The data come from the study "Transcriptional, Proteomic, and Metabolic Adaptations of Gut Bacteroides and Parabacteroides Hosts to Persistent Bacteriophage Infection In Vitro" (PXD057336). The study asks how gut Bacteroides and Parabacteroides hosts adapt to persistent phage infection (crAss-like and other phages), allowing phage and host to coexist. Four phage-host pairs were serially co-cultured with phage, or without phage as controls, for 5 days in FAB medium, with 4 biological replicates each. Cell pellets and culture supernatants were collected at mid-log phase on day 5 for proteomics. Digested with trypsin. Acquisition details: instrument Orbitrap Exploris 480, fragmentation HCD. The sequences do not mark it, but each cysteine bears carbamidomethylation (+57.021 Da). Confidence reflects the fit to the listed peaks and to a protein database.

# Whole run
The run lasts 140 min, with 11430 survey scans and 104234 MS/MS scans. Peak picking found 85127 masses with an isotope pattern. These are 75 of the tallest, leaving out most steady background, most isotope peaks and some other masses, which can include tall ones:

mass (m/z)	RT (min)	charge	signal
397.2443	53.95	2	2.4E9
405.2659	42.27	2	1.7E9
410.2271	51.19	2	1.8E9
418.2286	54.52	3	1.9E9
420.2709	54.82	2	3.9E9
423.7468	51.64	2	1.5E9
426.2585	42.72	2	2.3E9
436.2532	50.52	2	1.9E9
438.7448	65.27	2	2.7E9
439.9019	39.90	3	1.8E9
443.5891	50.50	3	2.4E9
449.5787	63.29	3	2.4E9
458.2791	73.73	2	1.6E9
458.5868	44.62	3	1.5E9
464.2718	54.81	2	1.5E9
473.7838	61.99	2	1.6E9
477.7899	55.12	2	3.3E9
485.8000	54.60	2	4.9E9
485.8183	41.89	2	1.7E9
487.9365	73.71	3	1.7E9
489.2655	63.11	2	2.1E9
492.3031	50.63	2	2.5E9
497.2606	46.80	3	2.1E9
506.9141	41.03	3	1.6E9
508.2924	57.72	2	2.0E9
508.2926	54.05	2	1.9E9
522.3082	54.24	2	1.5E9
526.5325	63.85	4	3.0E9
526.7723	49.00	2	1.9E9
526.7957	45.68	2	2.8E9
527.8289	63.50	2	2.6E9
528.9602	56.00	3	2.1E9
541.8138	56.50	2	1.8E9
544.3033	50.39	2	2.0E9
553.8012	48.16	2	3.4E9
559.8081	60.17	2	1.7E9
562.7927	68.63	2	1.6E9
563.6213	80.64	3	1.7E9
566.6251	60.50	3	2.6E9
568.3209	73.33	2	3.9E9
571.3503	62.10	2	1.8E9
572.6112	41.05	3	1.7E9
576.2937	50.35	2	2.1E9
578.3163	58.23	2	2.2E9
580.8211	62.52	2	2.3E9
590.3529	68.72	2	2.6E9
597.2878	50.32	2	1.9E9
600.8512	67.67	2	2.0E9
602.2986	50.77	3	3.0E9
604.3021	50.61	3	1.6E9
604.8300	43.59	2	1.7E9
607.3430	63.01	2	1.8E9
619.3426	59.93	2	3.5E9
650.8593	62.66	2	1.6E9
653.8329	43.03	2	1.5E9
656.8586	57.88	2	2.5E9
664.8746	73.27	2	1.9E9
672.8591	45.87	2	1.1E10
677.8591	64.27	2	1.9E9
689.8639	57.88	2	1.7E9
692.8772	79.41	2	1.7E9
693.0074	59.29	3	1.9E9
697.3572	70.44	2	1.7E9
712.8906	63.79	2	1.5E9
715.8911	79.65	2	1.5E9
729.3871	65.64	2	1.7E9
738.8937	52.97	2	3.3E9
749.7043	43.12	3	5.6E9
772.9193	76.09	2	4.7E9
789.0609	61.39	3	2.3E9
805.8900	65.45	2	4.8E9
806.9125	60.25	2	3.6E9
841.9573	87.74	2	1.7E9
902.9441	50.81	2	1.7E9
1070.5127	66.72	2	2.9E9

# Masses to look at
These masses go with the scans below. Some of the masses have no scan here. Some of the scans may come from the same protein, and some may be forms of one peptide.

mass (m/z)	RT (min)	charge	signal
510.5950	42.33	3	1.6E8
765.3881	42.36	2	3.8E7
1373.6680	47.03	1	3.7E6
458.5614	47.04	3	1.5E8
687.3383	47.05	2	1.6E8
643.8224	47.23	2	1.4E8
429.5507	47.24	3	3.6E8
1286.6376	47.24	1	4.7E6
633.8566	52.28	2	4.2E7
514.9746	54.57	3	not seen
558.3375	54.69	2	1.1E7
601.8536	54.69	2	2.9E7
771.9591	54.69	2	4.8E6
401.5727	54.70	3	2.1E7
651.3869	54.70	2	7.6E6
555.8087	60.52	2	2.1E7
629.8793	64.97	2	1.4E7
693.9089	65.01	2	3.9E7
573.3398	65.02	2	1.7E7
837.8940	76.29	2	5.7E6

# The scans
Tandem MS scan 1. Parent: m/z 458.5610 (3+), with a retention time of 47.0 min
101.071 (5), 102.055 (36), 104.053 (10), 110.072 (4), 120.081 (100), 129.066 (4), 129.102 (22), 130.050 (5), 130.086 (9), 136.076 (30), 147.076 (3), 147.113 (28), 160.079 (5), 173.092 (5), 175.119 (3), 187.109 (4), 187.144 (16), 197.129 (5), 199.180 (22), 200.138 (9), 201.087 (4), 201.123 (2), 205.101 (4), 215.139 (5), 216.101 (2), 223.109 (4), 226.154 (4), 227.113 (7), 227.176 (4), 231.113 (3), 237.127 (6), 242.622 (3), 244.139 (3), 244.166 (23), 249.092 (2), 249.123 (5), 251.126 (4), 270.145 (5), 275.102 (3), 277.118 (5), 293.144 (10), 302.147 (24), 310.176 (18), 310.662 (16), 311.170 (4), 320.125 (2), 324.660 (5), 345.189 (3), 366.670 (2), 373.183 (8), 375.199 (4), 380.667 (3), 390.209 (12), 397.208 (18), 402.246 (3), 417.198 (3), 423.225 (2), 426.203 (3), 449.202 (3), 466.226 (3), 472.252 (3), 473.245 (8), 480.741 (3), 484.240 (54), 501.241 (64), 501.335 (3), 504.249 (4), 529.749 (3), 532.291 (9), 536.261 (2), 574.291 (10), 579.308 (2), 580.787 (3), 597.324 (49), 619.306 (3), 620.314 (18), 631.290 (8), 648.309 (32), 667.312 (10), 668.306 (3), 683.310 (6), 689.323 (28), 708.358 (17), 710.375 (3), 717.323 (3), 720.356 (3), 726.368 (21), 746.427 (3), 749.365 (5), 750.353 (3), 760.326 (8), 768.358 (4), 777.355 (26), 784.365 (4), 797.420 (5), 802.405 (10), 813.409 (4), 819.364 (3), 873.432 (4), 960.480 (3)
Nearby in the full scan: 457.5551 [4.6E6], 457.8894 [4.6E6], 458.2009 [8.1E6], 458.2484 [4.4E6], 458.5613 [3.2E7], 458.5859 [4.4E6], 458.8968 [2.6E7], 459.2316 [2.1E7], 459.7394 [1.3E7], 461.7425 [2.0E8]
Marked peaks:
y1 147.113
y2 310.176
y3 397.208
y4 484.240
y4 2+ 242.622
y5 597.324
y6 726.368
y7 873.432
b2 244.139
b3 373.183
b4 501.241
b4 2+ 251.126
b5 648.309
b5 2+ 324.660
b6 777.355
y1-H2O 129.102
y1-NH3 130.086
y2-NH3 2+ 147.076
y4-H2O 466.226
y5-H2O 579.308
y6-H2O 708.358
b2-NH3 227.113
b6-NH3 760.326
b6-NH3 2+ 380.667
a3 345.189
a4 473.245
a5 620.314
internal LS 201.123
internal FE-CO 249.123
internal FE 277.118
internal ELSS 417.198
Imm-Q 101.071
Imm-E 102.055
Imm-F 120.081
Imm-Y 136.076
Possible identities:
- SREQFELSSYK (99%)

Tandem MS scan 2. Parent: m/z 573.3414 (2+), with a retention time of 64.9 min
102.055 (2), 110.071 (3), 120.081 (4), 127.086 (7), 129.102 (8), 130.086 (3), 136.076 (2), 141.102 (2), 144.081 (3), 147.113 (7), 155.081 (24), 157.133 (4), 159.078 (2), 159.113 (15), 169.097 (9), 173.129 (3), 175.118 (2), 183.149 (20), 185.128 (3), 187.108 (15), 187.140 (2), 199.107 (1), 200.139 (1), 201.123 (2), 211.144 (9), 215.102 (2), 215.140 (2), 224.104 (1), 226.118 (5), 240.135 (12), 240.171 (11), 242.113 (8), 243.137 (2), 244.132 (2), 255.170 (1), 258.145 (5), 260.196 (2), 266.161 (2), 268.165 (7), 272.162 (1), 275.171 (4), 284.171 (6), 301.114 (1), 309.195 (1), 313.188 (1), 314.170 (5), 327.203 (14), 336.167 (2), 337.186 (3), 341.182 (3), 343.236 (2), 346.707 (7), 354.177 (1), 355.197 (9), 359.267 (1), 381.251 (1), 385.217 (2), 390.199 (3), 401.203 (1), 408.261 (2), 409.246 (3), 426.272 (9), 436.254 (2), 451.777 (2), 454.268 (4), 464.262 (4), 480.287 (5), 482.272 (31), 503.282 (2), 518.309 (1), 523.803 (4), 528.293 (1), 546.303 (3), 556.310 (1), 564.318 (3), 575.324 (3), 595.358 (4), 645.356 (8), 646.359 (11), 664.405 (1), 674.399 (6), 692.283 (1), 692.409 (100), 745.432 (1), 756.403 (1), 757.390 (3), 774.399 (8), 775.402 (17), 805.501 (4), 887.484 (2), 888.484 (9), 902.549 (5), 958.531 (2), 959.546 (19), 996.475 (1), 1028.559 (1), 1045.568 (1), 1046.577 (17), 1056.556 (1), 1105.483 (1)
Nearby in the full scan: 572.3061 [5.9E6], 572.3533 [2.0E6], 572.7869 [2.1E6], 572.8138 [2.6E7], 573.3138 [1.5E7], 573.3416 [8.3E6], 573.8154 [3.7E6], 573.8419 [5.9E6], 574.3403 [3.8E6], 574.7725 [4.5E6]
Marked peaks:
y1 147.113
y2 284.171
y3 385.217
y4 482.272
y5 595.358
y6 692.409
y6 2+ 346.707
y7 805.501
y8 902.549
y8 2+ 451.777
y9 2+ 480.287
y10 2+ 523.803
b2 187.108
b3 244.132
b4 341.182
b5 454.268
b7 664.405
y1-H2O 129.102
y1-NH3 130.086
y2-H2O 266.161
y4-H2O 464.262
y6-H2O 674.399
b2-H2O 169.097
b3-H2O 226.118
b5-H2O 436.254
a2 159.113
a4 313.188
a5 426.272
internal GP-CO 127.086
internal GP 155.081
internal PI-CO 183.149
internal PT 199.107
internal PI 211.144
internal SGP-H2O 224.104
internal SGP 242.113
internal GPI 268.165
internal PTH 336.167
internal SGPI 355.197
internal PLPT 409.246
internal PLPTH 546.303
Imm-H 110.071
Possible identities:
- VSGPIPLPTHK (99%)

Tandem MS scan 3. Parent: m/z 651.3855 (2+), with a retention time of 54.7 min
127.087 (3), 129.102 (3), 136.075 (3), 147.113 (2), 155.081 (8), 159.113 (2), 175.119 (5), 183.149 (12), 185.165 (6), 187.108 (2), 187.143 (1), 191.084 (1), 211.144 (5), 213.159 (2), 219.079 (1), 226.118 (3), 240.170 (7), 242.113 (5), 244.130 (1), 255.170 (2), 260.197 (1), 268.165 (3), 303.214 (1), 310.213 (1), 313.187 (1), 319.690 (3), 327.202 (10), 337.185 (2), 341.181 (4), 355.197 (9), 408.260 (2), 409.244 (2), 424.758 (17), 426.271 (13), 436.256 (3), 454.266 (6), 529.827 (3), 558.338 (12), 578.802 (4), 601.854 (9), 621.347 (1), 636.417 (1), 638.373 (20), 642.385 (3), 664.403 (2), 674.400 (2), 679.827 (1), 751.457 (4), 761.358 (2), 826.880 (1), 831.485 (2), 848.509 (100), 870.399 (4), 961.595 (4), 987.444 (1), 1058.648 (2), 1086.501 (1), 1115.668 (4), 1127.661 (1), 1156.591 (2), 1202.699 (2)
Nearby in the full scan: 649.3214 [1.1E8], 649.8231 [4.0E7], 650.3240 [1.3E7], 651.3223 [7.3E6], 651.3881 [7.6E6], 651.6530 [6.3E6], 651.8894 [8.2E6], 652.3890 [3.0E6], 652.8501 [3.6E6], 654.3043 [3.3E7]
Relative to scan 2, the neutral mass is about 156.09 Da heavier. Recurring here: that scan's b2, b3, b4, b5 and b7. Shifted by that mass, divided by the ion's charge: scan 2's y4 to 638.373 (y5 here), y5 to 751.457 (y6 here), y6 to 848.509 (y7 here), y6 2+ to 424.758 (y7 2+ here), y7 to 961.595 (y8 here).
Marked peaks:
y1 175.119
y2 303.214
y5 638.373
y6 751.457
y7 848.509
y7 2+ 424.758
y8 961.595
y9 1058.648
y9 2+ 529.827
y10 1115.668
y10 2+ 558.338
y11 1202.699
y11 2+ 601.854
b2 187.108
b3 244.130
b4 341.181
b5 454.266
b7 664.403
b11 1127.661
y5-NH3 621.347
y7-NH3 831.485
b3-H2O 226.118
b5-H2O 436.256
a2 159.113
a4 313.187
a5 426.271
precursor-H2O 2+ 642.385
internal GP-CO 127.087
internal GP 155.081
internal PI-CO 183.149
internal PI 211.144
internal SGP 242.113
internal GPI 268.165
internal SGPI 355.197
internal PLPT 409.244
internal PLPTHK 674.400
Possible identities:
- VSGPIPLPTHKR (99%)

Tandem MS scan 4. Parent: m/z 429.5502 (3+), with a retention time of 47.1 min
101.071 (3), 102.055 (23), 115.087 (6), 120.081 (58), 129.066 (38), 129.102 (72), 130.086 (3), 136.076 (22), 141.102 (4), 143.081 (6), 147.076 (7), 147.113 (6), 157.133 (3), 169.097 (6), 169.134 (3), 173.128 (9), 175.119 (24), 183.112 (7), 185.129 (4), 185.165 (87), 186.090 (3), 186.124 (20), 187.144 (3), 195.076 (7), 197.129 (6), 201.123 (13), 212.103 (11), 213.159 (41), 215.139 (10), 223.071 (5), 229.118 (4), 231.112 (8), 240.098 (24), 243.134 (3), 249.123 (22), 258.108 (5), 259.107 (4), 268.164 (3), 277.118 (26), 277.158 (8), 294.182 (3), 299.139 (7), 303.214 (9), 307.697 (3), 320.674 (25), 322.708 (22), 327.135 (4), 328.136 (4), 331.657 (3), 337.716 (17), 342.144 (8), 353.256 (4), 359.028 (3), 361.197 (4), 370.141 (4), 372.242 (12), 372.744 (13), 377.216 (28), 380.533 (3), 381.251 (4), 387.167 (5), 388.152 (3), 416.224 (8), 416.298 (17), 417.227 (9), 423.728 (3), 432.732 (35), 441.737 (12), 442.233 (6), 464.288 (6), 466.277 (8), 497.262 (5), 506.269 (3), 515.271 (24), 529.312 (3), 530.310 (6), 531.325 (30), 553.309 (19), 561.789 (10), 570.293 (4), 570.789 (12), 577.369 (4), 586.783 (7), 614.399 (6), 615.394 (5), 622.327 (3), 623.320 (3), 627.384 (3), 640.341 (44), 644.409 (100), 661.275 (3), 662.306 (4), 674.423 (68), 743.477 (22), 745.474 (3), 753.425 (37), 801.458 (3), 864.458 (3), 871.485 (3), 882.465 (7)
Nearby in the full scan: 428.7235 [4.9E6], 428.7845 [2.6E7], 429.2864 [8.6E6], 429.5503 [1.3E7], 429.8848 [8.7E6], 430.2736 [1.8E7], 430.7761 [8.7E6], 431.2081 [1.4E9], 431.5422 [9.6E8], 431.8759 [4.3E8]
Marked peaks:
y1 175.119
y2 303.214
y3 466.277
y4 553.309
y4 2+ 277.158
y5 640.341
y5 2+ 320.674
y6 753.425
y6 2+ 377.216
y7 882.465
y7 2+ 441.737
y8 2+ 515.271
b2 258.108
y5-H2O 622.327
y5-NH3 623.320
y7-H2O 864.458
y7-H2O 2+ 432.732
y8-H2O 2+ 506.269
y9-H2O 2+ 570.293
y9-NH3 2+ 570.789
b2-H2O 240.098
b3-H2O 387.167
b3-NH3 388.152
a1 102.055
Imm-Q 101.071
Imm-F 120.081
Imm-Y 136.076
Possible identities:
- EQFELSSYKR (99%)

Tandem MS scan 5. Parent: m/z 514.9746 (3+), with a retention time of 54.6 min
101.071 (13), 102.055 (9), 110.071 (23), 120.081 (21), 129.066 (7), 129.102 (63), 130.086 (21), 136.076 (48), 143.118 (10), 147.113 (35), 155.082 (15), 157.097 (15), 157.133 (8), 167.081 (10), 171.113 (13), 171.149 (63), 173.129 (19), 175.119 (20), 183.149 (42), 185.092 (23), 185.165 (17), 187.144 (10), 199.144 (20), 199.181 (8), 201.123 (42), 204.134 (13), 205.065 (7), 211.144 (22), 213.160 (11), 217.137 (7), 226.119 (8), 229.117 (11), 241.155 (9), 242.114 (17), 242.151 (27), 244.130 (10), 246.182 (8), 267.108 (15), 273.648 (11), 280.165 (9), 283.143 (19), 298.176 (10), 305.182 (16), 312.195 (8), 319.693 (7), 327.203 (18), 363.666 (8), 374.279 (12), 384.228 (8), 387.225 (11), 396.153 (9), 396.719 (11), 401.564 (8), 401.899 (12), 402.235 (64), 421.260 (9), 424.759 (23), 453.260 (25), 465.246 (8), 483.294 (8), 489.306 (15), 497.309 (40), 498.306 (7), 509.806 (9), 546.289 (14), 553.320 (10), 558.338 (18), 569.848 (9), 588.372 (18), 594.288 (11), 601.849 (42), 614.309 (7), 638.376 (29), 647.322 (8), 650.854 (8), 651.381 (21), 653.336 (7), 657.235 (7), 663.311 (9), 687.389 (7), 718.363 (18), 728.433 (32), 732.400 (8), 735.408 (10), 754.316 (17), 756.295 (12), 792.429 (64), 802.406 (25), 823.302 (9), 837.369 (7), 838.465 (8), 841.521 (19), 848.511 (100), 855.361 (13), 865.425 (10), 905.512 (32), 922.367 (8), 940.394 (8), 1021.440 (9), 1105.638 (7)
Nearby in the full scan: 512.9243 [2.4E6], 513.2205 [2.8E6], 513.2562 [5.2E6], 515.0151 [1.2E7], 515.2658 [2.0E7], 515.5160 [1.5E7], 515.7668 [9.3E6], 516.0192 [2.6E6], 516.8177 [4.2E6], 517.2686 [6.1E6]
Against scan 3, the neutral mass is about 241.15 Da heavier. The peaks in common include scan 3's y1, y5, y7, y7 2+, y10 2+ and y11 2+.
Marked peaks:
y1 175.119
y5 638.376
y5 2+ 319.693
y7 848.511
y7 2+ 424.759
y10 2+ 558.338
y11 2+ 601.849
y12 2+ 651.381
b2 129.066
b3 242.151
a2 101.071
Imm-H 110.071
Possible identities:
- GAIVSGPIPLPTHKR (99%)

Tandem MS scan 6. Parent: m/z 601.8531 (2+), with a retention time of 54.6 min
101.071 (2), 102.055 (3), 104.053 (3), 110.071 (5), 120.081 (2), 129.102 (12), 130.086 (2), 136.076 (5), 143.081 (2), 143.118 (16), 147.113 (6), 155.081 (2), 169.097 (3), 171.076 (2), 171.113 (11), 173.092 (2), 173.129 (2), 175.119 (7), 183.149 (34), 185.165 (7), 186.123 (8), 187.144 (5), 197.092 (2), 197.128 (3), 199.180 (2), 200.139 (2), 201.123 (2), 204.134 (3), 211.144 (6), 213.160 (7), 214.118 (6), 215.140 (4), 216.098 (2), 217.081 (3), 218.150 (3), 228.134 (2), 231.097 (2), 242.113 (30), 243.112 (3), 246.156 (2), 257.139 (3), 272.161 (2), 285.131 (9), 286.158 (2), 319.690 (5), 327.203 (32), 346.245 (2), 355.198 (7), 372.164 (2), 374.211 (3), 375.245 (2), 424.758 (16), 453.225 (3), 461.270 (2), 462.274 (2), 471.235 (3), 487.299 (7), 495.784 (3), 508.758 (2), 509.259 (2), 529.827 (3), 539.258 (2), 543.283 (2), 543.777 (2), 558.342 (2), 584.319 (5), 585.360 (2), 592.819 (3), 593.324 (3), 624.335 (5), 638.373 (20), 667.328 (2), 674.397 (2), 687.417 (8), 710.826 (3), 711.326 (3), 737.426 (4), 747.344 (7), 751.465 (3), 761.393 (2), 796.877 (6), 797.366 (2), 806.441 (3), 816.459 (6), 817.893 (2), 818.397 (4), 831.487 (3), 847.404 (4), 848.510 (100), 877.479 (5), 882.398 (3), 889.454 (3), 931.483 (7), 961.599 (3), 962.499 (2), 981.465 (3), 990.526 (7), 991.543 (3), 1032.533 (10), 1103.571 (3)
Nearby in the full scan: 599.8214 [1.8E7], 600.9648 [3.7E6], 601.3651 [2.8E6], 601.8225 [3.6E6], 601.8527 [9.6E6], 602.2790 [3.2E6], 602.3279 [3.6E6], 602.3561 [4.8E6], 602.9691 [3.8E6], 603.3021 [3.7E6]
Relative to scan 3, this peptide measures about 99.06 Da lighter. The two peak together, so the shorter may have broken off the longer in the ion source. Recurring here: that scan's y1, y5, y7, y7 2+, y8, y9 2+ and y10 2+. Moved by the same mass: scan 3's b4 to 242.113 (b3 here), b5 to 355.198 (b4 here).
Marked peaks:
y1 175.119
y5 638.373
y5 2+ 319.690
y7 848.510
y7 2+ 424.758
y8 961.599
y9 2+ 529.827
y10 2+ 558.342
b3 242.113
b4 355.198
y7-NH3 831.487
a3 214.118
a4 327.203
internal PLPTHK 674.397
Imm-H 110.071
Possible identities:
- SGPIPLPTHKR (99%)

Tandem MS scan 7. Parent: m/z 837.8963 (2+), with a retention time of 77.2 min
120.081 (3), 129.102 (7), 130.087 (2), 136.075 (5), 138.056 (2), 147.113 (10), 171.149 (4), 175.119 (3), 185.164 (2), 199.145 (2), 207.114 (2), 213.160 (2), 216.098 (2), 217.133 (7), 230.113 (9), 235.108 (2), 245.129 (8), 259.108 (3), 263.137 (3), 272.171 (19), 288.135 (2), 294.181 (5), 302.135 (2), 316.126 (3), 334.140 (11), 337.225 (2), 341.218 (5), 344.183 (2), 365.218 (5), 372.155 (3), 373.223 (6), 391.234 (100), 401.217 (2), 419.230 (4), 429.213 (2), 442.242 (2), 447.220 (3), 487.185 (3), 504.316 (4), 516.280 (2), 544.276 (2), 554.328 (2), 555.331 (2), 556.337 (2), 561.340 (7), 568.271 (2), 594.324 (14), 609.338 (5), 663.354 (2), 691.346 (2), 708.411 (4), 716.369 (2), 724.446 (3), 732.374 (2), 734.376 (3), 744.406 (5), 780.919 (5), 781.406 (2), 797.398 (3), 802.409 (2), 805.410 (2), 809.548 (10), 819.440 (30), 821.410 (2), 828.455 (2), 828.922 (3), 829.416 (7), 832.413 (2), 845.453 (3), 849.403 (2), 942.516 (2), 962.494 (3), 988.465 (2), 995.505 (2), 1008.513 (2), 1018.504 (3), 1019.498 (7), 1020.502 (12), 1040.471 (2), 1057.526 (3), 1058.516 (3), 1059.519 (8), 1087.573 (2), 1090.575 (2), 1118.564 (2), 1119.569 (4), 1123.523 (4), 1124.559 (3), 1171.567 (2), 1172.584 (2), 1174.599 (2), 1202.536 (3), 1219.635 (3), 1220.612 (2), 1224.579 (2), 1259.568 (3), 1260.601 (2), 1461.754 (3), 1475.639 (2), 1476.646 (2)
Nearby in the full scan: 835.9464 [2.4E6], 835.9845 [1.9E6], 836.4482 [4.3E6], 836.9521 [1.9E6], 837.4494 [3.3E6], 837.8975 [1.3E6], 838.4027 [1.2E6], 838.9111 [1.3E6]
Marked peaks: no ion series assigned
Possible identities: unassigned

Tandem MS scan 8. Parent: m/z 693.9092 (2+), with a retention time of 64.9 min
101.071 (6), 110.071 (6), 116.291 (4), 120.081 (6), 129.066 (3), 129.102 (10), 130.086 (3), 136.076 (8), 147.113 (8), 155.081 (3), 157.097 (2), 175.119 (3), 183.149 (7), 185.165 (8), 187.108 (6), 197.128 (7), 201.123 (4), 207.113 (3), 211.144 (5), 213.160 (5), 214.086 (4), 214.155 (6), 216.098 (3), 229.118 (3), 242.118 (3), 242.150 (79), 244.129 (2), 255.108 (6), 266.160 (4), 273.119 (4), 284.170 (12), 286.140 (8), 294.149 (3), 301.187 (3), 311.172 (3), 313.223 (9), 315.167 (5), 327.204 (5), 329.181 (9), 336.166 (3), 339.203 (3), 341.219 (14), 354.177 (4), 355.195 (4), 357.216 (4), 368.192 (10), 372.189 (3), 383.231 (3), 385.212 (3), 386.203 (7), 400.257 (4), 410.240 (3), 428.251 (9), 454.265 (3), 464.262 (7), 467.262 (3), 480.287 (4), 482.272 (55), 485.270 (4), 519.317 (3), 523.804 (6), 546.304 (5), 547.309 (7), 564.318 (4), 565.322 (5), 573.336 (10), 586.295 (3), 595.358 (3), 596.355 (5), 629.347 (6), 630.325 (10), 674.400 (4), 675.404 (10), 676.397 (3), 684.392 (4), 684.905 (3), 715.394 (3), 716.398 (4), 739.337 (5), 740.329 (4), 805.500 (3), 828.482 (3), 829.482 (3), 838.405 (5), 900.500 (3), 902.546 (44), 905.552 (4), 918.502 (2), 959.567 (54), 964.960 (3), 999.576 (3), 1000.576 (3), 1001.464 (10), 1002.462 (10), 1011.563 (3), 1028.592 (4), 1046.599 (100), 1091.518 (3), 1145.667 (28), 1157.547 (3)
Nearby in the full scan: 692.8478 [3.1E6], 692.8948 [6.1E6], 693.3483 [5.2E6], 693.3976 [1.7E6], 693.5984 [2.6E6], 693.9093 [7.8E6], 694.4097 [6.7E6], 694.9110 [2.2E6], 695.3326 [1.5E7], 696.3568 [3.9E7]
Relative to scan 5, this peptide measures about 156.10 Da lighter. Recurring here: scan 5's b2 and b3. Shifted by that mass, divided by the ion's charge: scan 5's y5 to 482.272 (y4 here), y10 2+ to 480.287 (y9 2+ here), y11 2+ to 523.804 (y10 2+ here), y12 2+ to 573.336 (y11 2+ here).
Marked peaks:
y1 147.113
y2 284.170
y4 482.272
y5 595.358
y7 805.500
y8 902.546
y9 959.567
y9 2+ 480.287
y10 1046.599
y10 2+ 523.804
y11 1145.667
y11 2+ 573.336
b2 129.066
b3 242.150
b4 341.219
b5 428.251
b6 485.270
b10 905.552
y1-H2O 129.102
y1-NH3 130.086
y2-H2O 266.160
y3-NH3 368.192
y4-H2O 464.262
y6-H2O 674.400
y10-H2O 1028.592
b5-H2O 410.240
b6-H2O 467.262
b7-H2O 564.318
a2 101.071
a3 214.155
a4 313.223
a5 400.257
precursor-H2O 2+ 684.905
internal GP 155.081
internal PI-CO 183.149
internal IV-CO 185.165
internal VS 187.108
internal PI 211.144
internal IV 213.160
internal VSG 244.129
internal PTH 336.166
internal SGPI 355.195
internal PLPTH 546.304
Imm-H 110.071
Possible identities:
- GAIVSGPIPLPTHK (99%)

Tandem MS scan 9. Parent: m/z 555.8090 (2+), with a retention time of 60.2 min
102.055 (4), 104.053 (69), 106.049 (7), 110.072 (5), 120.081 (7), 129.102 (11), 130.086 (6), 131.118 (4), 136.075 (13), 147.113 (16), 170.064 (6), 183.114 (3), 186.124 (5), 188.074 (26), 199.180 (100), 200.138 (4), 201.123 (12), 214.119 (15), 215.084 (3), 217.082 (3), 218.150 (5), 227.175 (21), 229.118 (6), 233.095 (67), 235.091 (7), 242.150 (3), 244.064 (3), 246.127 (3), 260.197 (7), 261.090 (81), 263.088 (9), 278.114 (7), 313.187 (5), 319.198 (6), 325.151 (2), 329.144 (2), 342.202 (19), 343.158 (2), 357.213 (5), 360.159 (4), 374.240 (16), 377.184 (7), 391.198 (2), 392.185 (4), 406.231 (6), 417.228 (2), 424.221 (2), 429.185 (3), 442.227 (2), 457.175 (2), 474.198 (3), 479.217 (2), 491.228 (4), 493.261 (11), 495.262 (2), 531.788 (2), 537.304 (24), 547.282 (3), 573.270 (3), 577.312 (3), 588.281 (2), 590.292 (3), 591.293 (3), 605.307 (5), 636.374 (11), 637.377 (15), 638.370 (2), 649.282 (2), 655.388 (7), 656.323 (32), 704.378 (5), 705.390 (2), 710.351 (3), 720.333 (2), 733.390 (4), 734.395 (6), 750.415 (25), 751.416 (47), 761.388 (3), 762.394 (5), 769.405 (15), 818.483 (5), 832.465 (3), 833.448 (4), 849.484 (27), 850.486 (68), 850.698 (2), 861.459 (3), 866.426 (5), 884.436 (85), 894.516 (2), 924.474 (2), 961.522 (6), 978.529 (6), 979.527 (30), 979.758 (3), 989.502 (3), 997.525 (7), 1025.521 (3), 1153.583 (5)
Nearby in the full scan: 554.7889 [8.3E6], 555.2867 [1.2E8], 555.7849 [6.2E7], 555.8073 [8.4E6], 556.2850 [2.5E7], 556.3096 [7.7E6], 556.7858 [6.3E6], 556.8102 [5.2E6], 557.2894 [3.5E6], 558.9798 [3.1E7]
Marked peaks:
y1 147.113
y2 218.150
y3 319.198
y4 406.231
y5 493.261
y6 656.323
y7 769.405
y8 884.436
y9 997.525
b2 227.175
b3 342.202
y1-H2O 129.102
y1-NH3 130.086
y2-H2O 200.138
y2-NH3 201.123
y8-H2O 866.426
a2 199.180
internal DIYS 479.217
Imm-Y 136.075
Possible identities:
- LIDIYSSTAK (90%)
Another precursor seems to contribute: MEVNVYNIK (2+), giving y2 260.197, b2 261.090, b3 360.159, y3 374.240, y4 537.304, b5 573.270, y5 636.374, y6 750.415, y7 849.484, y8 978.529

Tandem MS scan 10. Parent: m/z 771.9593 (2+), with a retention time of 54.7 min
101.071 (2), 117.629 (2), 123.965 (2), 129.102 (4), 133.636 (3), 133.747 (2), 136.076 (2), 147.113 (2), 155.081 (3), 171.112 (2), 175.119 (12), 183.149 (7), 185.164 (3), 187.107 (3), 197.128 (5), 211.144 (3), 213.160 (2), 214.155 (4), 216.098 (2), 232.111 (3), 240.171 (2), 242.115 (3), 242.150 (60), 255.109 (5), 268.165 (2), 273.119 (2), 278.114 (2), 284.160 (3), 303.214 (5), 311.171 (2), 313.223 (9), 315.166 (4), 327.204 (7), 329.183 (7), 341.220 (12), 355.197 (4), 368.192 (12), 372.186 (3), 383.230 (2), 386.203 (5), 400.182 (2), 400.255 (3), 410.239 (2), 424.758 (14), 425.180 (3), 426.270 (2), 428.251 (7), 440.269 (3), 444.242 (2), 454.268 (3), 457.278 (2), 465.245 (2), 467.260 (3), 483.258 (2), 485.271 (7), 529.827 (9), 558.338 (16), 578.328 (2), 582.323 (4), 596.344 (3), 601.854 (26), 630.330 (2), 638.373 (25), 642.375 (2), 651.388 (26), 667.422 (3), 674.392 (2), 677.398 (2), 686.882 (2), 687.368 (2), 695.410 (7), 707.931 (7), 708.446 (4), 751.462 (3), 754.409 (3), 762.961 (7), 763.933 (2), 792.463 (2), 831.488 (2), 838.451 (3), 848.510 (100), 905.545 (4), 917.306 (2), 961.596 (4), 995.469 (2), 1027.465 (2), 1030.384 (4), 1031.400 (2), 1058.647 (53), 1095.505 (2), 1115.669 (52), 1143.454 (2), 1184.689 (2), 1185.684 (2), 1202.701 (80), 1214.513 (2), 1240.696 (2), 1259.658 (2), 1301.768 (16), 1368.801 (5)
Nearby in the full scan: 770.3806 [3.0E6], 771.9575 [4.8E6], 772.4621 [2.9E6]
Same neutral mass as scan 5, in a different charge state and at about the same time. Recurring here: scan 5's b3, y1, y5, y7, y7 2+, y10 2+, y11 2+ and y12 2+.
Marked peaks:
y1 175.119
y2 303.214
y3 440.269
y5 638.373
y6 751.462
y7 848.510
y7 2+ 424.758
y8 961.596
y9 1058.647
y9 2+ 529.827
y10 1115.669
y10 2+ 558.338
y11 1202.701
y11 2+ 601.854
y12 1301.768
y12 2+ 651.388
y13 2+ 707.931
b3 242.150
b4 341.220
b5 428.251
b6 485.271
b7 582.323
b8 695.410
b9 792.463
b10 905.545
b13 1240.696
b14 1368.801
y7-NH3 831.488
y11-H2O 1184.689
y11-NH3 1185.684
b5-H2O 410.239
b6-H2O 467.260
b8-H2O 677.398
a2 101.071
a3 214.155
a4 313.223
a5 400.255
a6 457.278
precursor-H2O 2+ 762.961
internal GP 155.081
internal PI-CO 183.149
internal IV-CO 185.164
internal VS 187.107
internal PI 211.144
internal IV 213.160
internal SGP 242.115
internal GPI 268.165
internal SGPI 355.197
Possible identities:
- GAIVSGPIPLPTHKR (99%)

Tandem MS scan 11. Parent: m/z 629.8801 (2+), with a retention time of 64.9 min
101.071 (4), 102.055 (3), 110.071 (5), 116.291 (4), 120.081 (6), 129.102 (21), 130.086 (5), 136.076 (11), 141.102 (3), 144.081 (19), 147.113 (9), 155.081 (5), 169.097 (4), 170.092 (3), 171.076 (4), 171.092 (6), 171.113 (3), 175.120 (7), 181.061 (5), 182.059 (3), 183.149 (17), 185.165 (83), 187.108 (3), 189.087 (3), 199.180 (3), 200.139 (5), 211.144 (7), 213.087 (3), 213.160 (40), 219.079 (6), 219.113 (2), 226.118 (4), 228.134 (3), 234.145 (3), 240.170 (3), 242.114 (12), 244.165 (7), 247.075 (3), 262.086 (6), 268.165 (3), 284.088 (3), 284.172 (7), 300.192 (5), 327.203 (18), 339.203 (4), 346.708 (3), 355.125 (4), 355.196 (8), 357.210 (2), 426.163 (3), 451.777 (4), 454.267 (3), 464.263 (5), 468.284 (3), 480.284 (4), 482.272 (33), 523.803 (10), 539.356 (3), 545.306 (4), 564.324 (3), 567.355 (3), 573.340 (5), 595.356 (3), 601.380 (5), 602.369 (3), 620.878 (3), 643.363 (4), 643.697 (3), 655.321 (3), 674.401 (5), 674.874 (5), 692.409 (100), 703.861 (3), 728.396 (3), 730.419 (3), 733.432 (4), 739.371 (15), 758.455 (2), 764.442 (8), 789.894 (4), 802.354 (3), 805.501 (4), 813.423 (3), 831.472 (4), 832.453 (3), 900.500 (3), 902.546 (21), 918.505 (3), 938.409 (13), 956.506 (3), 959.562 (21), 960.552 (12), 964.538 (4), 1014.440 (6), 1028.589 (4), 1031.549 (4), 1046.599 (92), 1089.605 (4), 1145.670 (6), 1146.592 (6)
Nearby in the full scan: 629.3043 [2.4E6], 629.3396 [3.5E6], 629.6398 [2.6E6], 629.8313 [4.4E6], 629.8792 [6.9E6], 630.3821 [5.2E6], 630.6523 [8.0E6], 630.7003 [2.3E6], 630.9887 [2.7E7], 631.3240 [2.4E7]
Against scan 2, the neutral mass is about 113.08 Da heavier. The peaks in common include that scan's y5, y6, y6 2+, y7, y8, y8 2+, y9 2+ and y10 2+. Shifted by that mass: scan 2's b2 to 300.192 (b3 here), b3 to 357.210 (b4 here), b4 to 454.267 (b5 here), b5 to 567.355 (b6 here).
Marked peaks:
y1 147.113
y2 284.172
y4 482.272
y5 595.356
y6 692.409
y6 2+ 346.708
y7 805.501
y8 902.546
y8 2+ 451.777
y9 959.562
y9 2+ 480.284
y10 1046.599
y10 2+ 523.803
y11 1145.670
y11 2+ 573.340
b2 213.160
b3 300.192
b4 357.210
b5 454.267
b6 567.355
y1-H2O 129.102
y1-NH3 130.086
y4-H2O 464.263
y6-H2O 674.401
y10-H2O 1028.589
b4-H2O 339.203
a2 185.165
a6 539.356
precursor-H2O 2+ 620.878
internal GP 155.081
internal VS-H2O 169.097
internal PI-CO 183.149
internal VS 187.108
internal PI 211.144
internal SGP 242.114
internal GPI 268.165
internal SGPI 355.196
Imm-H 110.071
Possible identities:
- IVSGPIPLPTHK (99%)

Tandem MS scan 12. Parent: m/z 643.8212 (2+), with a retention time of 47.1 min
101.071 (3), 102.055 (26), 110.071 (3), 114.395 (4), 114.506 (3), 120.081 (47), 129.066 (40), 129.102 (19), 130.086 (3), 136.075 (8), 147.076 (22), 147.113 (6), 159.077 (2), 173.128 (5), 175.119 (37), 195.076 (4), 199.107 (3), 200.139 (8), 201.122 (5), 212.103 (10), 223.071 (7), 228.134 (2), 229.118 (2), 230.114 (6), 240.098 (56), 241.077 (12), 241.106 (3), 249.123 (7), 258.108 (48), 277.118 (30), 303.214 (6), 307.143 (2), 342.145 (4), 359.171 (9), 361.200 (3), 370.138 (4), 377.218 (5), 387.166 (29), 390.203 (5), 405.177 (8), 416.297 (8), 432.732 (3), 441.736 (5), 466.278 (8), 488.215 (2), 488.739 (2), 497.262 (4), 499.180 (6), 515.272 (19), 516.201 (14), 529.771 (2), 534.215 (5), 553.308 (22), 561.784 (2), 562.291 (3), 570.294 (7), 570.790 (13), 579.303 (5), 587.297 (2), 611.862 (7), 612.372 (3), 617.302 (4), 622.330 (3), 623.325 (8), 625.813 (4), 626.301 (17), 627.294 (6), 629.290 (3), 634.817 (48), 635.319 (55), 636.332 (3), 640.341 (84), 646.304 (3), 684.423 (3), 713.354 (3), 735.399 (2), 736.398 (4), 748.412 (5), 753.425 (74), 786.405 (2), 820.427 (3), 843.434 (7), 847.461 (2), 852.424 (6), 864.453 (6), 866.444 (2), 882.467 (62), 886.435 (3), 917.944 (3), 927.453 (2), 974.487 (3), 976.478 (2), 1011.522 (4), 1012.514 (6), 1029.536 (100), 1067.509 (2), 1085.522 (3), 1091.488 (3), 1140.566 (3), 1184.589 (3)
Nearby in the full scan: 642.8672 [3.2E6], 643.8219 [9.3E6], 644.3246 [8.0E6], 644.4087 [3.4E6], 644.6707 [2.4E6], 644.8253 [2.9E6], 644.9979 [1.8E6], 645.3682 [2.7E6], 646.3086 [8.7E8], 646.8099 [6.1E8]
Same neutral mass as scan 4, at another charge and at about the same time. Recurring here: that scan's y3, y4, y5, y6, y6 2+, y7, y7 2+ and y8 2+.
Marked peaks:
y1 175.119
y2 303.214
y3 466.278
y4 553.308
y5 640.341
y6 753.425
y6 2+ 377.218
y7 882.467
y7 2+ 441.736
y8 1029.536
y8 2+ 515.272
y9 2+ 579.303
b2 258.108
b3 405.177
b4 534.215
y5-H2O 622.330
y6-NH3 736.398
y7-H2O 864.453
y7-H2O 2+ 432.732
y8-H2O 1011.522
y8-NH3 1012.514
y9-NH3 1140.566
y9-H2O 2+ 570.294
y9-NH3 2+ 570.790
b2-H2O 240.098
b3-H2O 387.166
b5-H2O 629.290
a1 102.055
a2 230.114
precursor-H2O 2+ 634.817
internal LS-CO 173.128
internal LS 201.122
internal FE-CO 249.123
internal FE 277.118
internal FEL 390.203
Imm-Q 101.071
Imm-F 120.081
Imm-Y 136.075
precursor-H2O 2+ isotope 635.319
Possible identities:
- EQFELSSYKR (99%)

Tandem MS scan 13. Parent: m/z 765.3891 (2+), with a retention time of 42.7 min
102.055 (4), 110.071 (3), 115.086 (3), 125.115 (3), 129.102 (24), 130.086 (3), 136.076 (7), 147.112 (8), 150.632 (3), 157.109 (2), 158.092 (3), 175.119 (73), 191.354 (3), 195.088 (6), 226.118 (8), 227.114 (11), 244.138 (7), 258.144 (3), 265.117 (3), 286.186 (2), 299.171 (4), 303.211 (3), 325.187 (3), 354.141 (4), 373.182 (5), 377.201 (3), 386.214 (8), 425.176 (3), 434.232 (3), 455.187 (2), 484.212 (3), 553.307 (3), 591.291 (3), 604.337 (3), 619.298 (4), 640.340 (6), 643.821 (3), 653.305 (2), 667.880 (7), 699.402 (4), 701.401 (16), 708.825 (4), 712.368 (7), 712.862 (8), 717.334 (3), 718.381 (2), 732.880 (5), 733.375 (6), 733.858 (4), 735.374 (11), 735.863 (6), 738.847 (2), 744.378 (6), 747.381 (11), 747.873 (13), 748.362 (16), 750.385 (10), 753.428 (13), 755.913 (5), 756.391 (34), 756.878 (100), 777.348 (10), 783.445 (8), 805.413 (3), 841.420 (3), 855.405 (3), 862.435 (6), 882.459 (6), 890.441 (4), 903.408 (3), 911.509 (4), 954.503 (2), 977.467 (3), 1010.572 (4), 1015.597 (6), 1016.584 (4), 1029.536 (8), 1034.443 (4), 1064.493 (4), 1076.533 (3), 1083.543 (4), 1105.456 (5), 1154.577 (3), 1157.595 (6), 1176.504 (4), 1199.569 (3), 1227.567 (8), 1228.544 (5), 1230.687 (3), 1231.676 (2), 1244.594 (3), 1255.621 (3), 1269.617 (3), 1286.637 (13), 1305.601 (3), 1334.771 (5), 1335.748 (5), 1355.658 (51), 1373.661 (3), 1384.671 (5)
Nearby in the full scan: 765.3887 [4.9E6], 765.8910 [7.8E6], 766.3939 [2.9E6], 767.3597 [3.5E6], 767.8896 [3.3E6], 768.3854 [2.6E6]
Relative to scan 1, this peptide measures about 156.10 Da heavier. Recurring here: scan 1's b2, b3 and b6. Shifted by that mass: that scan's y1 to 303.211 (y2 here), y3 to 553.307 (y4 here), y4 to 640.340 (y5 here), y5 to 753.428 (y6 here), y6 to 882.459 (y7 here).
Marked peaks:
y1 175.119
y2 303.211
y4 553.307
y5 640.340
y6 753.428
y7 882.459
y8 1029.536
y9 1157.595
y10 1286.637
y10 2+ 643.821
b2 244.138
b3 373.182
b6 777.348
b7 890.441
b8 977.467
b9 1064.493
b10 1227.567
b11 1355.658
y1-H2O 157.109
y1-NH3 158.092
y2-NH3 286.186
y10-NH3 1269.617
y11-H2O 2+ 712.862
b2-NH3 227.114
b4-NH3 484.212
a7 862.435
a10 1199.569
precursor-H2O 2+ 756.391
precursor-NH3 2+ 756.878
Imm-E 102.055
Imm-Y 136.076
Possible identities:
- SREQFELSSYKR (99%)

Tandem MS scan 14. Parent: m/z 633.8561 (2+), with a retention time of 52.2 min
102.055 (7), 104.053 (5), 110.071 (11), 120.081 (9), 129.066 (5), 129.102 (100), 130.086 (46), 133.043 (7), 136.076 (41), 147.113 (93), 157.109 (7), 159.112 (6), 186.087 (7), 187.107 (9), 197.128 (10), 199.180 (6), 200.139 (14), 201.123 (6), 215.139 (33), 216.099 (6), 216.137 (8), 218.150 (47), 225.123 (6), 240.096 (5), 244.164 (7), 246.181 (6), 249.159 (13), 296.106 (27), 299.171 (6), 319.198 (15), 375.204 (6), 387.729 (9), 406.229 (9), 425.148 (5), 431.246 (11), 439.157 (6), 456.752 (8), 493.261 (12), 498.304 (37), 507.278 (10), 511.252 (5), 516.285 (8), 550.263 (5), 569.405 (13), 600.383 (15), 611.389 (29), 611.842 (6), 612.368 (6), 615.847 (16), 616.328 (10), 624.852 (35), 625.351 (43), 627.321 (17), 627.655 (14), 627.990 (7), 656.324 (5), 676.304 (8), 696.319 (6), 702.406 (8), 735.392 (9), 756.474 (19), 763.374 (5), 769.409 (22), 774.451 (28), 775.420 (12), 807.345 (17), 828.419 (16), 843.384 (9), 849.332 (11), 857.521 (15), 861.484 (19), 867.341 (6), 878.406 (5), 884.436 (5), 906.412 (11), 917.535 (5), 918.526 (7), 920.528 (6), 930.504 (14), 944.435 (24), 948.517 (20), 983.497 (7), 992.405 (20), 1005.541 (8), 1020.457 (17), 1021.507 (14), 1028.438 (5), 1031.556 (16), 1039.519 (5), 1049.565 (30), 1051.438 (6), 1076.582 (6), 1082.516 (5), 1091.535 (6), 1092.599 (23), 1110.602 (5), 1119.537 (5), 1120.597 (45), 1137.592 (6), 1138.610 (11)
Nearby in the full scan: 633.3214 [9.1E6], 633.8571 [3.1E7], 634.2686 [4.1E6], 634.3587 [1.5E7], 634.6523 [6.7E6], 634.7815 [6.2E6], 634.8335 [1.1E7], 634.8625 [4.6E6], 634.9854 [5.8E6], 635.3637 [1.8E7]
Relative to scan 9, the neutral mass is about 156.09 Da heavier. Shared peaks include that scan's y1, y2, y3, y4, y5, y6, y7 and y8. Moved by the same mass: scan 9's b3 to 498.304 (b4 here).
Marked peaks:
y1 147.113
y2 218.150
y3 319.198
y4 406.229
y5 493.261
y6 656.324
y7 769.409
y8 884.436
y10 1110.602
b4 498.304
b5 611.389
b6 774.451
b6 2+ 387.729
b7 861.484
b7 2+ 431.246
b8 948.517
b9 1049.565
b10 1120.597
y1-H2O 129.102
y1-NH3 130.086
y2-H2O 200.139
y2-NH3 201.123
y10-H2O 1092.599
b8-H2O 930.504
b9-H2O 1031.556
precursor-H2O 2+ 624.852
Imm-Y 136.076
precursor-H2O 2+ isotope 625.351
Possible identities:
- RLIDIYSSTAK (99%)
Another precursor seems to contribute: CYTFEEYQK (2+), giving b3 425.148, y5 696.319, y6 843.384, y7 944.435

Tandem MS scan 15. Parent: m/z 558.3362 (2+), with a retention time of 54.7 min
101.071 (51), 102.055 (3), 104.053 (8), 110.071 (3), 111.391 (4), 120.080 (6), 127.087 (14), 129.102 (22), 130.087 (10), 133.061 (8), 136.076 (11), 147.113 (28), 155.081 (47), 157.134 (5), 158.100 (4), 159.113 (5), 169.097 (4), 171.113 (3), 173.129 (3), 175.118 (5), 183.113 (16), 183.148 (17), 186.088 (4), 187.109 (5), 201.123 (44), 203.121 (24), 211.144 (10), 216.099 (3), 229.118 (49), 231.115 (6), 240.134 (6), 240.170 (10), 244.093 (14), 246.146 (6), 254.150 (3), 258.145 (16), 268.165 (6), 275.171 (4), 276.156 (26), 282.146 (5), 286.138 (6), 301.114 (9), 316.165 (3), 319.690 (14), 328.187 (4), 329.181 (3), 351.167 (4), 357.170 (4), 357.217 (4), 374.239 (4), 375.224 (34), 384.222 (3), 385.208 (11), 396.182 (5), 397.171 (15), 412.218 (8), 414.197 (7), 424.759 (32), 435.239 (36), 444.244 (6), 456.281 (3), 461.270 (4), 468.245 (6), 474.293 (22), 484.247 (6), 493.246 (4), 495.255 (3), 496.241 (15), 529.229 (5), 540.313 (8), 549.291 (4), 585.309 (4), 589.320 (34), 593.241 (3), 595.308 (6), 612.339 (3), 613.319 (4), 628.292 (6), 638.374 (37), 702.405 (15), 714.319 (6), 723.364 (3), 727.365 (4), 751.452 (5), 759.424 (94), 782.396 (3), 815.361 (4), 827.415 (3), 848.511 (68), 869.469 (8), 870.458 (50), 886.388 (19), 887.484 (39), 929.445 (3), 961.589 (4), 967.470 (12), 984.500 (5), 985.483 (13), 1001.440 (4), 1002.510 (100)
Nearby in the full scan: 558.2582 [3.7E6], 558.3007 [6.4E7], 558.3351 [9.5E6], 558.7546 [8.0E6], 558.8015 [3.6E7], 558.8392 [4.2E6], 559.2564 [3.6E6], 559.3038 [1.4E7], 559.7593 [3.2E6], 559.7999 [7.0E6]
Relative to scan 6, the neutral mass is about 87.03 Da lighter. The two peak together, so the shorter may have broken off the longer in the ion source. The peaks in common include that scan's y1, y5, y5 2+, y7, y7 2+ and y8. Shifted by that mass: scan 6's b3 to 155.081 (b2 here), b4 to 268.165 (b3 here).
Marked peaks:
y1 175.118
y5 638.374
y5 2+ 319.690
y6 751.452
y7 848.511
y7 2+ 424.759
y8 961.589
b2 155.081
b3 268.165
a2 127.087
a3 240.170
Imm-H 110.071
Possible identities:
- GPIPLPTHKR (98%)

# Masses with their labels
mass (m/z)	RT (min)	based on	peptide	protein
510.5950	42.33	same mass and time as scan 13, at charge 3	SREQFELSSYKR	rpsJ
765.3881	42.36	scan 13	SREQFELSSYKR	rpsJ
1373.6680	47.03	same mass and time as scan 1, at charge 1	SREQFELSSYK	rpsJ
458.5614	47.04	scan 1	SREQFELSSYK	rpsJ
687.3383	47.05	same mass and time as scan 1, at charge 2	SREQFELSSYK	rpsJ
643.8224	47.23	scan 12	EQFELSSYKR	rpsJ
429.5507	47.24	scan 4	EQFELSSYKR	rpsJ
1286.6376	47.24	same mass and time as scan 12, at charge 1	EQFELSSYKR	rpsJ
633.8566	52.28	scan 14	RLIDIYSSTAK	rpsJ
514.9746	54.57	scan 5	GAIVSGPIPLPTHKR	rpsJ
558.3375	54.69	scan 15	GPIPLPTHKR	rpsJ
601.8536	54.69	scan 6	SGPIPLPTHKR	rpsJ
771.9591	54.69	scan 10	GAIVSGPIPLPTHKR	rpsJ
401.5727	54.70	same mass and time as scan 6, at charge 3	SGPIPLPTHKR	rpsJ
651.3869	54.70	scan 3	VSGPIPLPTHKR	rpsJ
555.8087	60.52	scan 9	LIDIYSSTAK	rpsJ
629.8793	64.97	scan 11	IVSGPIPLPTHK	rpsJ
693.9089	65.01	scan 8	GAIVSGPIPLPTHK	rpsJ
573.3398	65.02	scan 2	VSGPIPLPTHK	rpsJ
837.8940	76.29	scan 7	unassigned	-

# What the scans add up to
- Scans 1, 2, 3, 4, 5, 6, 8, 9, 10, 11, 12, 13, 14 and 15: 12 peptides of Small ribosomal subunit protein uS10 (rpsJ, Q8A475, Bacteroides thetaiotaomicron). These scans cover residues 32-46 and 60-81 of its 101 residues.